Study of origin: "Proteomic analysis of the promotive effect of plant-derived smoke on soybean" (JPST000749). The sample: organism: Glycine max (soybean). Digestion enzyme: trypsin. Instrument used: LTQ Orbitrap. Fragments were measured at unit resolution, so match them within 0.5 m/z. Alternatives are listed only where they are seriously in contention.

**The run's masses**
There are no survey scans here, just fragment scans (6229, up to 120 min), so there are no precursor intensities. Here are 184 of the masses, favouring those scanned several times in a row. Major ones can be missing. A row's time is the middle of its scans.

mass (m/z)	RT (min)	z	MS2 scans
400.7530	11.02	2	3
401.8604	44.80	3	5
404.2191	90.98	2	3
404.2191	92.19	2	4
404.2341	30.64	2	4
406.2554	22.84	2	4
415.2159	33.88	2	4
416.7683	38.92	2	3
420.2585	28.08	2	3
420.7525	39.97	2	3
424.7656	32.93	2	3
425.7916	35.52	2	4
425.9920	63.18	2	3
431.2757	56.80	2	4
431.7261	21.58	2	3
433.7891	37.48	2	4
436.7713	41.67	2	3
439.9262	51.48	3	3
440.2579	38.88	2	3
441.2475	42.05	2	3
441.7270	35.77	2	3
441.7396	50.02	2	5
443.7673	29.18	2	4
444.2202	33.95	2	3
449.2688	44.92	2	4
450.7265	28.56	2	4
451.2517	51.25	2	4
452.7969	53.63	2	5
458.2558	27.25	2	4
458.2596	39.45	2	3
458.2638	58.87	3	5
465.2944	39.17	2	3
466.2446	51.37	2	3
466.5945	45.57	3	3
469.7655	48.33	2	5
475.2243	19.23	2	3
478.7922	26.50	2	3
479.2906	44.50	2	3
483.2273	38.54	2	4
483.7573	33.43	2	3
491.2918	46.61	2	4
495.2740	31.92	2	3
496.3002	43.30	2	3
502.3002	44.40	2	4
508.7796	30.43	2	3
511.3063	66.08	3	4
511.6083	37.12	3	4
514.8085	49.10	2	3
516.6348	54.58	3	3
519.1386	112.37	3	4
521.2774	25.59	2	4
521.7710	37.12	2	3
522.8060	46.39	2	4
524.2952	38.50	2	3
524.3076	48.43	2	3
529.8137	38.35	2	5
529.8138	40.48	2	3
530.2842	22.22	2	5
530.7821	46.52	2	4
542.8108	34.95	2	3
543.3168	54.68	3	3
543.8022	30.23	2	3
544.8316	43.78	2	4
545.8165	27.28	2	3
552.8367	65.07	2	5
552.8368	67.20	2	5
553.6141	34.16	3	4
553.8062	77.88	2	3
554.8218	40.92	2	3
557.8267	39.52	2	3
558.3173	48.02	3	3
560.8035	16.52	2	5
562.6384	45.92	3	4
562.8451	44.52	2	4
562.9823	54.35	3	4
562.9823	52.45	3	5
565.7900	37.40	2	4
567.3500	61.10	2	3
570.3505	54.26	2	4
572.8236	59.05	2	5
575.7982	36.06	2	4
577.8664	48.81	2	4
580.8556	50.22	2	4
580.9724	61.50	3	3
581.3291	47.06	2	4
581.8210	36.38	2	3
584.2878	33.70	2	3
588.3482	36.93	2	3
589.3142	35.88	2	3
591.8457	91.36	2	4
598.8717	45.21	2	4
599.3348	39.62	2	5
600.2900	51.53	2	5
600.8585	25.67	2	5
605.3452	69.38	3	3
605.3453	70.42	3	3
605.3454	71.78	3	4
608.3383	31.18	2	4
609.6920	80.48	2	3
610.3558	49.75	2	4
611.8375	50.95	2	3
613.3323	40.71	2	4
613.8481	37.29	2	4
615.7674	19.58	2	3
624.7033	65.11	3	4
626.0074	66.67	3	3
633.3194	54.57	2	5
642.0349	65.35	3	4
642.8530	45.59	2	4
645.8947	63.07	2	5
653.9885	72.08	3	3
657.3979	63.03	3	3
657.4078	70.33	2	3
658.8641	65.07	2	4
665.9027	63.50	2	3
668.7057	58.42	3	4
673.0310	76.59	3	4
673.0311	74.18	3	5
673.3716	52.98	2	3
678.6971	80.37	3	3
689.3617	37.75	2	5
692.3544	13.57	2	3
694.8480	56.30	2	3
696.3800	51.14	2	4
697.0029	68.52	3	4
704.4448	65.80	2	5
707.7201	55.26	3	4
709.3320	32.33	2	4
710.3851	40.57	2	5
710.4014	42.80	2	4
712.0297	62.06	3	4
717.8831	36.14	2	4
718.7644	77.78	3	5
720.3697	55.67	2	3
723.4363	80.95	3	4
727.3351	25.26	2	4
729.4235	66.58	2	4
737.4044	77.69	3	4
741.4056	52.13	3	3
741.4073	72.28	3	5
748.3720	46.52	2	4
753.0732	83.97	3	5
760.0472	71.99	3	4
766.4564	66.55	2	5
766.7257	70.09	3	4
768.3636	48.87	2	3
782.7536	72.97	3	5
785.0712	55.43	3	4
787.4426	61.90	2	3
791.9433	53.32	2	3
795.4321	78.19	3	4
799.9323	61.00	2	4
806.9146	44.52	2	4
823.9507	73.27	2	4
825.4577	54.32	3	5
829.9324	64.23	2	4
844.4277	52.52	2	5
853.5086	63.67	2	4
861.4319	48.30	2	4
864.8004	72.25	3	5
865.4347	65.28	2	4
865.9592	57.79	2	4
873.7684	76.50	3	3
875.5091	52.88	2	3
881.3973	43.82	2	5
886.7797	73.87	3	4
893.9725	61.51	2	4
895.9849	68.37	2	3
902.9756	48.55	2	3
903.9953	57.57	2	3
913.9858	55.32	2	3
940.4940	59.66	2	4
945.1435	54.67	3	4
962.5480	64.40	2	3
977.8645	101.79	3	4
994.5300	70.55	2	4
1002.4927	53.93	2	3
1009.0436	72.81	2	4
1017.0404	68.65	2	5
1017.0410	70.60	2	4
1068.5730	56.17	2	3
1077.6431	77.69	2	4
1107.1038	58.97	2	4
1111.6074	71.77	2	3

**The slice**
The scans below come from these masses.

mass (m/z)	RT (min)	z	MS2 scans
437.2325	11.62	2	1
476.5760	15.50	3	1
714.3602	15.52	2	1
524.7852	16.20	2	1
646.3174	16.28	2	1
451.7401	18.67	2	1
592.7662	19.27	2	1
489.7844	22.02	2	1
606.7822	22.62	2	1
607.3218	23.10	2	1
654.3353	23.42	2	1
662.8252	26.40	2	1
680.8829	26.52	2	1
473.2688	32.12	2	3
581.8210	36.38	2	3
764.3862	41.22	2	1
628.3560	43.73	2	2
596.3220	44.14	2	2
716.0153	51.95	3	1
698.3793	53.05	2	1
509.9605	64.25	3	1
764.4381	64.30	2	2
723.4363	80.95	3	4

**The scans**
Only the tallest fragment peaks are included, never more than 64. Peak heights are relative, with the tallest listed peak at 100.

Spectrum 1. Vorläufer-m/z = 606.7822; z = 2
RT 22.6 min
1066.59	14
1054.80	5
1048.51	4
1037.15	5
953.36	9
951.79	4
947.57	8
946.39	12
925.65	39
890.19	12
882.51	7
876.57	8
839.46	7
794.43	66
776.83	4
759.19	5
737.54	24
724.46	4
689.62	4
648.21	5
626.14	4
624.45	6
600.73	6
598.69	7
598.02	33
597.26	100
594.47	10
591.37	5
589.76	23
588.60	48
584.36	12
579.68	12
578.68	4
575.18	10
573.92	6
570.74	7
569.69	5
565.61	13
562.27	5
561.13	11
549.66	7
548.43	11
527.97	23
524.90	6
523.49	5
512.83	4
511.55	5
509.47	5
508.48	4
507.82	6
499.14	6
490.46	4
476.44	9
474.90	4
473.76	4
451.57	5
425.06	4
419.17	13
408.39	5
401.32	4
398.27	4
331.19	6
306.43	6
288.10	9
Ranking:
  SAEMGGDYAAIK (firm)
Assignments: 794.43 = y8, 925.65 = y9, 737.54 = y7, 527.97 = y10++, 1066.59 = b11, 419.17 = b4, 565.61 = y5, 548.43 = y5-NH3, 953.36 = b10, 288.10 = b3, 476.44 = b5, 882.51 = b9, 1048.51 = b11-H2O, 401.32 = b4-H2O

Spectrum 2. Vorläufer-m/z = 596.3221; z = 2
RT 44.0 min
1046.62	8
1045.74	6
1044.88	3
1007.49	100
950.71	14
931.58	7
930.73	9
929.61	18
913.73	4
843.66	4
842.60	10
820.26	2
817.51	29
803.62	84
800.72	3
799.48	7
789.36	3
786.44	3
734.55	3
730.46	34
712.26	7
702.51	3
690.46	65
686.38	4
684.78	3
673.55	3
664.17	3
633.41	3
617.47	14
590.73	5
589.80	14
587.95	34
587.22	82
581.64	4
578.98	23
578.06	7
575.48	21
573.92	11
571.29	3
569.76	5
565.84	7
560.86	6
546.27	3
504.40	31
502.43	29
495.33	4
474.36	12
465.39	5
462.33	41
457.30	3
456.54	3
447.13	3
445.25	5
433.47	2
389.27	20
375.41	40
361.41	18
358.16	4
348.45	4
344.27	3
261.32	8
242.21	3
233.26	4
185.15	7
Ranking:
  ALGFLDLSNNK (firm)
Assignments: 1007.49 = y9, 803.62 = y7, 587.22 = precursor-H2O++, 690.46 = y6, 462.33 = y4, 375.41 = y3, 730.46 = b7, 504.40 = y9++, 817.51 = b8, 502.43 = b5, 575.48 = y5, 389.27 = b4, 361.41 = a4, 617.47 = b6, 950.71 = y8, 474.36 = a5, 261.32 = y2, 185.15 = b2, 799.48 = b8-H2O, 1045.74 = b10, 445.25 = y4-NH3, 913.73 = b9-H2O, 702.51 = a7, 242.21 = b3, 786.44 = y7-NH3

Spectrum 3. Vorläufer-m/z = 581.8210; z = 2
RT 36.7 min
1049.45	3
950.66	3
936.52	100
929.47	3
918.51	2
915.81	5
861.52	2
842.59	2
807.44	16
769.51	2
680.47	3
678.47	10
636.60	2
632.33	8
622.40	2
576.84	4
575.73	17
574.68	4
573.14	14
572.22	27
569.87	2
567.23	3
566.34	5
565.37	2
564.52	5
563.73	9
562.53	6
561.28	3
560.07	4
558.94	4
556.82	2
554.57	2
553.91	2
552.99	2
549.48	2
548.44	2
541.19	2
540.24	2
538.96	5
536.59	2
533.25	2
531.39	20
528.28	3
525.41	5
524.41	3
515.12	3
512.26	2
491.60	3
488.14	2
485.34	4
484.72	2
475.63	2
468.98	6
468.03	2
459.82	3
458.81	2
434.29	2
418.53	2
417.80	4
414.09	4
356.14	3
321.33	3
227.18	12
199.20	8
Ranking:
  IIEEFPLSSK (firm)
Assignments: 936.52 = y8, 531.39 = y5, 807.44 = y7, 227.18 = b2, 678.47 = y6, 199.20 = a2, 632.33 = b5, 468.98 = y8++, 525.41 = y9++, 485.34 = b4, 929.47 = b8, 321.33 = y3, 434.29 = y4, 918.51 = y8-H2O, 842.59 = b7

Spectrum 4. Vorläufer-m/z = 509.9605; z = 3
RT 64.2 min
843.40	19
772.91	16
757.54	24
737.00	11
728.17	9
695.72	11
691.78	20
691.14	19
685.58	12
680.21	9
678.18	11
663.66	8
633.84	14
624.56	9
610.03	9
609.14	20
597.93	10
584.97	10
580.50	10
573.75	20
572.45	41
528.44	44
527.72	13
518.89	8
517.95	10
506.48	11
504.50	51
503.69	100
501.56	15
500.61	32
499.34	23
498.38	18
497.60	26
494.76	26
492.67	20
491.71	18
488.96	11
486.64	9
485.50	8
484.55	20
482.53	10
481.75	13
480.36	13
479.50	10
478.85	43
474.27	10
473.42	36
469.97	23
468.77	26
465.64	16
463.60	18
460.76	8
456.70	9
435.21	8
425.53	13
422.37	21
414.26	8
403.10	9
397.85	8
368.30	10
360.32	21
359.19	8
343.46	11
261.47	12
Ranking:
  FNPLWNALVLGGVK (firm)
Assignments: 528.44 = b9++, 478.85 = b8++, 572.45 = y6, 473.42 = y5, 360.32 = y4, 422.37 = b7++, 691.14 = y13++, 843.40 = b7, 685.58 = y7, 343.46 = y7++, 474.27 = y5 M+1, 584.97 = b10++, 359.19 = b3

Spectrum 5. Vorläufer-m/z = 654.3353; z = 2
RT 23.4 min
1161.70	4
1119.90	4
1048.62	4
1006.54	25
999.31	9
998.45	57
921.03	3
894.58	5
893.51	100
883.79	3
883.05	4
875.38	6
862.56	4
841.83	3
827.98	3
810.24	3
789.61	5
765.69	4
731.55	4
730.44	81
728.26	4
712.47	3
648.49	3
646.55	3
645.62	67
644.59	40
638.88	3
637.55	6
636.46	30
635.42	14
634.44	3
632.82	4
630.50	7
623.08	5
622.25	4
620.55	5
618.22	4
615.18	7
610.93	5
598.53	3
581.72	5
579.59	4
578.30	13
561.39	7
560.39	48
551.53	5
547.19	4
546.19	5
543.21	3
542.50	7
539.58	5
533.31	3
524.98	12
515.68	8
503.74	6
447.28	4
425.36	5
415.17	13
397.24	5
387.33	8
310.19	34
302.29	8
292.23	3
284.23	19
Ranking:
  STLIYPAHDYK (firm)
Assignments: 893.51 = y7, 730.44 = y6, 645.62 = precursor-H2O++, 998.45 = b9, 560.39 = y9++ or b5-H2O, 310.19 = y2, 1006.54 = y8, 284.23 = b3-H2O, 578.30 = b5, 415.17 = b4, 999.31 = b9 M+1, 302.29 = b3, 387.33 = a4, 875.38 = y7-H2O, 894.58 = y7 M+1, 397.24 = b4-H2O, 425.36 = y3, 731.55 = y6 M+1, 1161.70 = b10, 292.23 = y2-H2O, 712.47 = y6-H2O

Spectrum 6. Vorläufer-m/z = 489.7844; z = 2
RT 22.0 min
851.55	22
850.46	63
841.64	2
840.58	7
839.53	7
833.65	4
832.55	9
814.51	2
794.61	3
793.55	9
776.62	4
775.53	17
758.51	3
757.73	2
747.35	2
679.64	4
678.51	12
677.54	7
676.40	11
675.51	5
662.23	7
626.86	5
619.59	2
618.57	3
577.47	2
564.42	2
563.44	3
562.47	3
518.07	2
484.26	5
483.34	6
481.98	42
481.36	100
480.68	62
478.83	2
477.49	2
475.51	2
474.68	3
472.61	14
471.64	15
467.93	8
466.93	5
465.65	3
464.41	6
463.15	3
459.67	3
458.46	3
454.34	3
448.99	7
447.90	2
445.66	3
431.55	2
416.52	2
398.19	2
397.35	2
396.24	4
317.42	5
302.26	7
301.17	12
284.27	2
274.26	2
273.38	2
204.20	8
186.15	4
Ranking:
  KGDTIFIGK (firm)
Assignments: 850.46 = y8, 480.68 = precursor-H2O++, 851.55 = y8 M+1, 775.53 = b7, 301.17 = b3, 678.51 = y6, 793.55 = y7, 832.55 = b8, 204.20 = y2, 464.41 = y4, 317.42 = y3, 679.64 = y6 M+1, 776.62 = b7 M+1, 833.65 = b8 M+1, 794.61 = y7 M+1, 758.51 = b7-NH3, 577.47 = y5, 814.51 = b8-H2O

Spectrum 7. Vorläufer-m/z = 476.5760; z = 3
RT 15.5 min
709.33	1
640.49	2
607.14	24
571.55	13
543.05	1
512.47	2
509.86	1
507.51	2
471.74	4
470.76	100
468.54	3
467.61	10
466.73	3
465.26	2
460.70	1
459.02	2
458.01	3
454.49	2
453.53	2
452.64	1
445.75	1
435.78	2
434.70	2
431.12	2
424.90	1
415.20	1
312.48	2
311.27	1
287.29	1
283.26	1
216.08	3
Ranking:
  NTAGAANHQAVAFR (good)
Assignments: 470.76 = precursor-H2O+++, 607.14 = y12++, 571.55 = y11++, 216.08 = b2, 507.51 = y9++

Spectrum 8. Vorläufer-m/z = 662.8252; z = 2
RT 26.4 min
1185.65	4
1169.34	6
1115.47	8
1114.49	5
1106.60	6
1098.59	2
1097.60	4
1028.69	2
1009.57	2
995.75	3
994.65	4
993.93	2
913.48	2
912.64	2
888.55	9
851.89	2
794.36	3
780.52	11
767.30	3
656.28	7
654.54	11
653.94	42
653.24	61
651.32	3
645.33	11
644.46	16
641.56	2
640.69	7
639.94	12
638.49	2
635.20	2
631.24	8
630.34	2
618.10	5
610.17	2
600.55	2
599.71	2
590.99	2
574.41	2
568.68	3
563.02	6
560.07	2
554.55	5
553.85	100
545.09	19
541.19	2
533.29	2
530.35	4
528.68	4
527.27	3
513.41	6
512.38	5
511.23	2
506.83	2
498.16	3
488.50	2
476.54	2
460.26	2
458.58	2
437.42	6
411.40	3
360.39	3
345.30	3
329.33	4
Ranking:
  AFPNTYGHPLAH (firm)
Assignments: 553.85 = y10++, 653.94 = precursor-H2O++, 545.09 = y10-H2O++, 888.55 = b8, 631.24 = y6, 513.41 = b5-H2O, 437.42 = y4, 1106.60 = y10, 794.36 = y7, 1009.57 = y9, 574.41 = y5

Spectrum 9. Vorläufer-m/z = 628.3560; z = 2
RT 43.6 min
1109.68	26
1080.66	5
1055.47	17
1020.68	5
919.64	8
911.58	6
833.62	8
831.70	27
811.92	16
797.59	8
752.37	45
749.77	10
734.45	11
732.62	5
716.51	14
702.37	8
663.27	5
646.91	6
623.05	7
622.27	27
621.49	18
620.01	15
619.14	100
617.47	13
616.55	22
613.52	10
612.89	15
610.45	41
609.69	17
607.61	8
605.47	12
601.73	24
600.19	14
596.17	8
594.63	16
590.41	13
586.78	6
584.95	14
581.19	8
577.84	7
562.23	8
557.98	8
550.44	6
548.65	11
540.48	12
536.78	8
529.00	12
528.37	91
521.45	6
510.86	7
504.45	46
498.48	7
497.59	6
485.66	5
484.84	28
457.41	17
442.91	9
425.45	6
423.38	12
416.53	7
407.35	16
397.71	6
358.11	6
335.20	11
Ranking:
  SLSHDVIPLFK (firm)
Assignments: 619.14 = precursor-H2O++, 528.37 = y9++, 504.45 = y4, 752.37 = b7, 484.84 = y8++, 831.70 = y7, 1109.68 = b10, 407.35 = y3, 716.51 = y6, 584.95 = y10++, 617.47 = y5, 734.45 = b7-H2O

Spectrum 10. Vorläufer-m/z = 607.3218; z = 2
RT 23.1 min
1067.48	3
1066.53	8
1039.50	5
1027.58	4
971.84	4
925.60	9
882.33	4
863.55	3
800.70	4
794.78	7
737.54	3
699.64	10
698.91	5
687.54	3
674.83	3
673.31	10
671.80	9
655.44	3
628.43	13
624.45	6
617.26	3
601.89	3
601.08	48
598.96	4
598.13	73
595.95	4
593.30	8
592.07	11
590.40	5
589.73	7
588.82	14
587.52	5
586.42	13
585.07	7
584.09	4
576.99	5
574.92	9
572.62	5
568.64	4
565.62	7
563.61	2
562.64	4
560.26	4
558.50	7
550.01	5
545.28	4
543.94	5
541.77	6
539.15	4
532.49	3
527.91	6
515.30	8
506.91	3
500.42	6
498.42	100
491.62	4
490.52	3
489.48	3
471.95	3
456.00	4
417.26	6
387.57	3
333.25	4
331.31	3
Ranking:
  MSPQAASPGLVR (good)
Assignments: 498.42 = y10++ or b5-NH3, 598.13 = precursor-H2O++, 586.42 = b6, 628.43 = y6, 673.31 = b7, 699.64 = y7, 515.30 = b5, 1039.50 = b11, 587.52 = b6 M+1, 655.44 = b7-H2O

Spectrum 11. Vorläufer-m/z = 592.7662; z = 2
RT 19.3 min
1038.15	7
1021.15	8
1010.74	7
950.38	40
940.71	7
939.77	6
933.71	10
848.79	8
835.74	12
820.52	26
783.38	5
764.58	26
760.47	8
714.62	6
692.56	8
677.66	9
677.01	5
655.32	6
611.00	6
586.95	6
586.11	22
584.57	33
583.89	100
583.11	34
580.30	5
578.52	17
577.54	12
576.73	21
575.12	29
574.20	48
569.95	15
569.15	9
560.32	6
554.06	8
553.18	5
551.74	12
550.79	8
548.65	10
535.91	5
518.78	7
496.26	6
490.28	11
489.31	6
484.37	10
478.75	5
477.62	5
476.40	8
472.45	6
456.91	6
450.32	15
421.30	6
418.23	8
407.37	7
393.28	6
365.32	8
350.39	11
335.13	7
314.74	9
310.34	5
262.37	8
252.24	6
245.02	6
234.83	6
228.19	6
Ranking:
  FSDASVQGDMK (firm)
Assignments: 583.89 = precursor-H2O++, 950.38 = y9, 764.58 = y7, 578.52 = y5, 450.32 = y4, 835.74 = y8, 490.28 = b5-H2O, 350.39 = b3, 933.71 = y9-NH3, 677.66 = y6, 1010.74 = a10, 421.30 = b4

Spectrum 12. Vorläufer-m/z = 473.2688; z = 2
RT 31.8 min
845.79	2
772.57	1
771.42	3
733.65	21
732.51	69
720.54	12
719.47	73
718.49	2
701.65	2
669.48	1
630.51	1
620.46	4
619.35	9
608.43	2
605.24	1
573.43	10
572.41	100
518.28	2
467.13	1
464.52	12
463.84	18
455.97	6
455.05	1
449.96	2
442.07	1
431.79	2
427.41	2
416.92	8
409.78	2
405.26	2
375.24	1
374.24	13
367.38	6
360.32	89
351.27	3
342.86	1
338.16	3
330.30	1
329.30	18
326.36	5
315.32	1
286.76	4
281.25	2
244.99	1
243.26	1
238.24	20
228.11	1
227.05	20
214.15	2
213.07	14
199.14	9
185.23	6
Ranking:
  LLFPHYR (firm)
Assignments: 572.41 = y4, 360.32 = y5++, 719.47 = y5, 227.05 = b2, 374.24 = b3, 464.52 = precursor-H2O++, 720.54 = y5 M+1, 573.43 = y4 M+1, 199.14 = a2, 416.92 = y6++, 286.76 = y4++, 338.16 = y2, 771.42 = b6, 608.43 = b5, 772.57 = b6 M+1, 375.24 = b3 M+1

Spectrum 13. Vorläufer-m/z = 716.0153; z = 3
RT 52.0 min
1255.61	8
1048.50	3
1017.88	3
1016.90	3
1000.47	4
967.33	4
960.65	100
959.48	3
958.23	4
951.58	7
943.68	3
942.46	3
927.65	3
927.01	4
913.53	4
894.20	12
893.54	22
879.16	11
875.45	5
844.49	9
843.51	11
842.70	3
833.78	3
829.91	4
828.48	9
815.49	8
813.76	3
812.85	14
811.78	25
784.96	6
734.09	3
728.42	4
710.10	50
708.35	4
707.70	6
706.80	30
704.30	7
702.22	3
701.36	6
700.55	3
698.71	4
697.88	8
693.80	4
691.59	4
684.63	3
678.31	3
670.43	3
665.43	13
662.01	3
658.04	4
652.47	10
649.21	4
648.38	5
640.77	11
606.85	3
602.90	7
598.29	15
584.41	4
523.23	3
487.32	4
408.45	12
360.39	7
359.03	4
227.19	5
Ranking:
  ILYTSLC[+57.0215]HTDVYFWEAK (firm)
Assignments: 960.65 = y15++, 710.10 = precursor-H2O+++, 843.51 = y6, 879.16 = y14++, 640.77 = y15+++, 652.47 = b11++, 828.48 = y13++, 602.90 = b10++, 784.96 = y12++, 648.38 = y10++, 227.19 = b2, 691.59 = b6, 1000.47 = b16++, 728.42 = y11++, 1016.90 = y16++, 734.09 = b12++, 942.46 = y7

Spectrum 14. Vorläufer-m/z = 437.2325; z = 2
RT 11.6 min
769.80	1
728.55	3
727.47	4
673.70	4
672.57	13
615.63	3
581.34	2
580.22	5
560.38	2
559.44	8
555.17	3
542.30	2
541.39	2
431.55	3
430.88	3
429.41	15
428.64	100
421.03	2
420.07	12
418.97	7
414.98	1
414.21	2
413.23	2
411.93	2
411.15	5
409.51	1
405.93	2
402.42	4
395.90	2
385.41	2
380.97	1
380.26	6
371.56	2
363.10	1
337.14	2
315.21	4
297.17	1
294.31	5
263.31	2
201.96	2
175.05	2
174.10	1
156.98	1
Ranking:
  NSLQHFK (firm)
Assignments: 428.64 = precursor-H2O++, 672.57 = y5, 559.44 = y4, 580.22 = b5, 294.31 = y2, 673.70 = y5 M+1, 727.47 = b6, 315.21 = b3, 431.55 = y3, 542.30 = y4-NH3, 541.39 = y4-H2O, 560.38 = y4 M+1, 581.34 = b5 M+1

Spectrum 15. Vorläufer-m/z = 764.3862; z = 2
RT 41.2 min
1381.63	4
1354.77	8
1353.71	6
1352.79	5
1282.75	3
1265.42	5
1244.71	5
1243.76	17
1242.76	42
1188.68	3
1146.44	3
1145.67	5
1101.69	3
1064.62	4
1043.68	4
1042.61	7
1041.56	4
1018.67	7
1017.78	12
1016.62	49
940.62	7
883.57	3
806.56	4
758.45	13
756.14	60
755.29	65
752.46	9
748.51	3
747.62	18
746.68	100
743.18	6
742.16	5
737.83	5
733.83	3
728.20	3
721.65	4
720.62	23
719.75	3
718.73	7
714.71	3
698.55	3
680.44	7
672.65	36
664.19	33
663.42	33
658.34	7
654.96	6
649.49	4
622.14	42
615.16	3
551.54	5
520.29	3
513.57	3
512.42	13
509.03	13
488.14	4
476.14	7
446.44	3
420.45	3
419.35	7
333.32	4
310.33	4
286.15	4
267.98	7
Ranking:
  PSTPEPLC[+57.0215]QVMLR (firm)
Assignments: 755.29 = precursor-H2O++, 1016.62 = y8, 622.14 = y10++, 1242.76 = y10, 672.65 = y11++, 663.42 = y11-H2O++, 1243.76 = y10 M+1, 512.42 = b5, 509.03 = y8++, 1017.78 = y8 M+1, 419.35 = y3, 1353.71 = b12, 1145.67 = y9, 806.56 = y6, 286.15 = b3, 513.57 = b5 M+1

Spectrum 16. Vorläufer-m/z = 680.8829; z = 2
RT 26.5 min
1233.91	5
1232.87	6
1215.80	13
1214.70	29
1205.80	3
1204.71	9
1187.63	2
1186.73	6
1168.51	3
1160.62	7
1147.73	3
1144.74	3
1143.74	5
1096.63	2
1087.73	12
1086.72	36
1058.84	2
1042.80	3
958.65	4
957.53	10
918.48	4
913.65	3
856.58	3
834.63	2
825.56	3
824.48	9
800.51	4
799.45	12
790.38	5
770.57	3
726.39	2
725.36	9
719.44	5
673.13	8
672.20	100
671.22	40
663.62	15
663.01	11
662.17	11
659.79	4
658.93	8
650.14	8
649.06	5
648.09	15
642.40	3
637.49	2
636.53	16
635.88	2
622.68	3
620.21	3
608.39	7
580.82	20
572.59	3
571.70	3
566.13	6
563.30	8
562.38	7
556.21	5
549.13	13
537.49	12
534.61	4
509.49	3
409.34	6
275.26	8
Ranking:
  RGPLIVYGTEGAK (firm)
Assignments: 672.20 = precursor-H2O++, 1086.72 = b10, 1214.70 = b12, 636.53 = b6, 1215.80 = b12 M+1, 537.49 = b5, 1087.73 = b10 M+1, 799.45 = b7, 957.53 = b9, 824.48 = y8, 1204.71 = y12, 725.36 = y7, 275.26 = y3, 562.38 = y6, 1143.74 = b11, 958.65 = b9 M+1, 800.51 = b7 M+1, 1147.73 = y11, 1144.74 = b11 M+1, 856.58 = b8, 1205.80 = y12 M+1, 825.56 = y8 M+1, 509.49 = a5, 726.39 = y7 M+1, 637.49 = b6 M+1

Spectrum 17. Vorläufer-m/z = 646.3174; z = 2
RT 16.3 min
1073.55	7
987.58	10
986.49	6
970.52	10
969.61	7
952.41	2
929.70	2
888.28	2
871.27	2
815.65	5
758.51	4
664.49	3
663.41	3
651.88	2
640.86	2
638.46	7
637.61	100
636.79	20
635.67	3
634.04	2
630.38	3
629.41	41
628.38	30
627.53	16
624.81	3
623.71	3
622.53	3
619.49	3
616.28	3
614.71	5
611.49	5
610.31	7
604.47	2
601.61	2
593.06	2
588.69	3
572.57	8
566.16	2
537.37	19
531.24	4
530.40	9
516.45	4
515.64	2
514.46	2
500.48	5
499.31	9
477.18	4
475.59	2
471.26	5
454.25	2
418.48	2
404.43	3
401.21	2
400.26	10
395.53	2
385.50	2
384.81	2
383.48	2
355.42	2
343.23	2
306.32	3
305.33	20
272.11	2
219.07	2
Ranking:
  AFSGNGEGPAVGTK (firm)
Assignments: 637.61 = precursor-H2O++, 629.41 = y7, 305.33 = y3, 537.37 = y12++, 987.58 = b11, 970.52 = b11-NH3, 572.57 = y6, 1073.55 = y12, 986.49 = y11, 815.65 = y9, 516.45 = b6-H2O, 758.51 = y8, 477.18 = b5, 630.38 = y7 M+1, 404.43 = y4, 663.41 = b7, 475.59 = y5, 929.70 = y10

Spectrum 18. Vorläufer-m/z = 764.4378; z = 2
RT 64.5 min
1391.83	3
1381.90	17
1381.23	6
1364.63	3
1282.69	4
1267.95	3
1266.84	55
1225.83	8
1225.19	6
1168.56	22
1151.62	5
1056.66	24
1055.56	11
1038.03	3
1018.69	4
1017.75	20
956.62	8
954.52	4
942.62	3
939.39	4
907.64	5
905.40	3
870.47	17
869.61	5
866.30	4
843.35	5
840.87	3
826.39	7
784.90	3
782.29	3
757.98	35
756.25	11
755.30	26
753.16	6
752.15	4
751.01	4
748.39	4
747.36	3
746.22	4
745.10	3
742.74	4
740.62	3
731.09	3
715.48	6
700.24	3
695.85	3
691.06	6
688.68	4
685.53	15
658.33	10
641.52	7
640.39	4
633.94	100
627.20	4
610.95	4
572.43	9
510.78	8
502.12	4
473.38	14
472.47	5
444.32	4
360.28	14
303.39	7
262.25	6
Same neutral mass as scan 4, at another charge and at about the same time. The peaks in common include scan 4's b7, y4, y5, y6, y7 and y13++.
Ranking:
  FNPLWNALVLGGVK (firm)
Assignments: 633.94 = y12++, 1266.84 = y12, 1056.66 = y10, 1168.56 = b10, 870.47 = y9, 1381.90 = b13, 685.53 = y7, 360.28 = y4, 473.38 = y5, 1055.56 = b9, 658.33 = b5, 572.43 = y6, 1225.83 = b11, 956.62 = b8, 641.52 = b5-NH3, 303.39 = y3, 826.39 = b7-NH3, 262.25 = b2, 691.06 = y13++, 472.47 = b4, 843.35 = b7, 444.32 = a4, 939.39 = b8-NH3, 640.39 = b5-H2O, 1282.69 = b12, 1267.95 = y12 M+1

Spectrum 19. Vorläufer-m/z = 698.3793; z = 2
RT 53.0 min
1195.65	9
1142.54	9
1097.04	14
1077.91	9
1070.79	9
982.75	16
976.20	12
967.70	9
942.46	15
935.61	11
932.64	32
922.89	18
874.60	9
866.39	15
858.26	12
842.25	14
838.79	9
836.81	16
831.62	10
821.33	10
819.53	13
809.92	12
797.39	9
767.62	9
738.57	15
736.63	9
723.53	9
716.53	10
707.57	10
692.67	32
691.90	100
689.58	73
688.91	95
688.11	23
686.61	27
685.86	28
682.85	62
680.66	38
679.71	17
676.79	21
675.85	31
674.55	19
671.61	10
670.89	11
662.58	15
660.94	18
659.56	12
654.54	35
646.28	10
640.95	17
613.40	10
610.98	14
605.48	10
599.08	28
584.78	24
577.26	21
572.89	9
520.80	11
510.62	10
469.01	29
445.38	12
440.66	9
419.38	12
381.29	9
Ranking: none found

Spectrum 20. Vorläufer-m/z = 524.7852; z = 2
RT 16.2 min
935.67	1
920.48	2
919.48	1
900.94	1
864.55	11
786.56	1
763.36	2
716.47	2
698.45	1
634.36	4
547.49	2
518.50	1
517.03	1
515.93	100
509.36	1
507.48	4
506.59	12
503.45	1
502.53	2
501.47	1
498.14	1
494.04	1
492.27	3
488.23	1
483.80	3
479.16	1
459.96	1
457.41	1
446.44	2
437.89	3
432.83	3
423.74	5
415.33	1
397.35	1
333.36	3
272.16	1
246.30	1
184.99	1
Ranking:
  IATESTLSAR (firm)
Assignments: 515.93 = precursor-H2O++, 864.55 = y8, 423.74 = y8-H2O++, 634.36 = y6, 432.83 = y8++, 333.36 = y3

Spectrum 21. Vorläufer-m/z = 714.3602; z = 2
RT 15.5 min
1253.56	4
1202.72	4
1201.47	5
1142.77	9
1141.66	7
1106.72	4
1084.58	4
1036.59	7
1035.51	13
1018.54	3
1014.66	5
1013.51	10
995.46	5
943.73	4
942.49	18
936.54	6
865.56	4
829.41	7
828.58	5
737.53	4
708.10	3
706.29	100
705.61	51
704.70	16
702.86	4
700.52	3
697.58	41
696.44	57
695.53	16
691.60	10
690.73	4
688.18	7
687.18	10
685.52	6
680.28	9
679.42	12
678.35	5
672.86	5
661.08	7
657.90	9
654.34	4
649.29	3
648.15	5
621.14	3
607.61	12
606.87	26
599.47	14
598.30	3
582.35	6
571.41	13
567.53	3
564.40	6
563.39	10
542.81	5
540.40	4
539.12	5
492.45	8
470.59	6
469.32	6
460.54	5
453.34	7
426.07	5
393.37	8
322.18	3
Ranking:
  NTAGAANHQAVAFR (firm)
Assignments: 706.29 = precursor-NH3++, 705.61 = precursor-H2O++, 606.87 = y12++, 942.49 = y8, 1035.51 = b11, 571.41 = y11++, 563.39 = y5, 1013.51 = y9, 691.60 = y6, 393.37 = y3, 492.45 = y4, 1141.66 = y11, 1036.59 = b11 M+1, 469.32 = b6-NH3, 582.35 = b7-H2O, 936.54 = b10, 1014.66 = y9 M+1, 542.81 = y10++, 828.58 = y7, 1253.56 = b13, 1106.72 = b12, 1084.58 = y10, 865.56 = b9, 737.53 = b8, 1018.54 = b11-NH3, 322.18 = y2

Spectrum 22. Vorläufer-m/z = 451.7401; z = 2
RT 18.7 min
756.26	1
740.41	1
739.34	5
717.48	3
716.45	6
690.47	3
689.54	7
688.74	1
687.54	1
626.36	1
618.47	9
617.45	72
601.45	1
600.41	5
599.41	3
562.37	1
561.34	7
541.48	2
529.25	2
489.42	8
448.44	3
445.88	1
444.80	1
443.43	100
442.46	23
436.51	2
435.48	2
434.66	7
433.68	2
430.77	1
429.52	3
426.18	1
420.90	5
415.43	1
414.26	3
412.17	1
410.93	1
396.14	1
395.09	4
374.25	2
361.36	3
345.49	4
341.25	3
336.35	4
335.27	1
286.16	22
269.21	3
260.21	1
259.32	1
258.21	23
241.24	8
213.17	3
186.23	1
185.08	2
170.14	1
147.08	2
Ranking:
  WVQDNIK (firm)
Assignments: 617.45 = y5, 442.46 = precursor-H2O++, 258.21 = a2, 286.16 = b2, 618.47 = y5 M+1, 489.42 = y4, 716.45 = y6, 739.34 = b6-NH3, 600.41 = y5-NH3, 414.26 = b3, 717.48 = y6 M+1, 599.41 = y5-H2O, 269.21 = b2-NH3, 147.08 = y1, 374.25 = y3, 740.41 = b6-NH3 M+1, 601.45 = y5-NH3 M+1

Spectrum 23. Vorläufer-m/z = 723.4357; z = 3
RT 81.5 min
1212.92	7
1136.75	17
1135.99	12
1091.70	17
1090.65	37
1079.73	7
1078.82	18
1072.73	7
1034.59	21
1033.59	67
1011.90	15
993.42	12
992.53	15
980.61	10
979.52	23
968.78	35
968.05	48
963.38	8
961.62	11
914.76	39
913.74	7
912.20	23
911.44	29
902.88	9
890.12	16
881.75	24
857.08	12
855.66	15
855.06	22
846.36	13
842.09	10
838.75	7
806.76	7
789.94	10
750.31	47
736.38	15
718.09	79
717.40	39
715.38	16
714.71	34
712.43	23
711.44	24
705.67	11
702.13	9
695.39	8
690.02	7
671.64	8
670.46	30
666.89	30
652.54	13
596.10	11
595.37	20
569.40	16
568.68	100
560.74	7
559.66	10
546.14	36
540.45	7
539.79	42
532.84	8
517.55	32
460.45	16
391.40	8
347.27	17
Ranking: not identified

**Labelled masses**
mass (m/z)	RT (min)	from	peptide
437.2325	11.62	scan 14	NSLQHFK
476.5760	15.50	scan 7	NTAGAANHQAVAFR
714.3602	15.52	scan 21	NTAGAANHQAVAFR
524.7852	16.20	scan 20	IATESTLSAR
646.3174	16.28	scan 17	AFSGNGEGPAVGTK
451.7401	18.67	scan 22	WVQDNIK
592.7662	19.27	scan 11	FSDASVQGDMK
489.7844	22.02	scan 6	KGDTIFIGK
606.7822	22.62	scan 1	SAEMGGDYAAIK
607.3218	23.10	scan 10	MSPQAASPGLVR
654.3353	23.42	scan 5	STLIYPAHDYK
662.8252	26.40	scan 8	AFPNTYGHPLAH
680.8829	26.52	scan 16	RGPLIVYGTEGAK
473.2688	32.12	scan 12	LLFPHYR
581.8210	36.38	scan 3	IIEEFPLSSK
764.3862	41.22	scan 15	PSTPEPLC[+57.0215]QVMLR
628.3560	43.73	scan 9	SLSHDVIPLFK
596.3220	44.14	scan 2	ALGFLDLSNNK
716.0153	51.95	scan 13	ILYTSLC[+57.0215]HTDVYFWEAK
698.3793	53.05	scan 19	unlabelled
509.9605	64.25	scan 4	FNPLWNALVLGGVK
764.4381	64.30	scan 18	FNPLWNALVLGGVK
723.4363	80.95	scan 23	unlabelled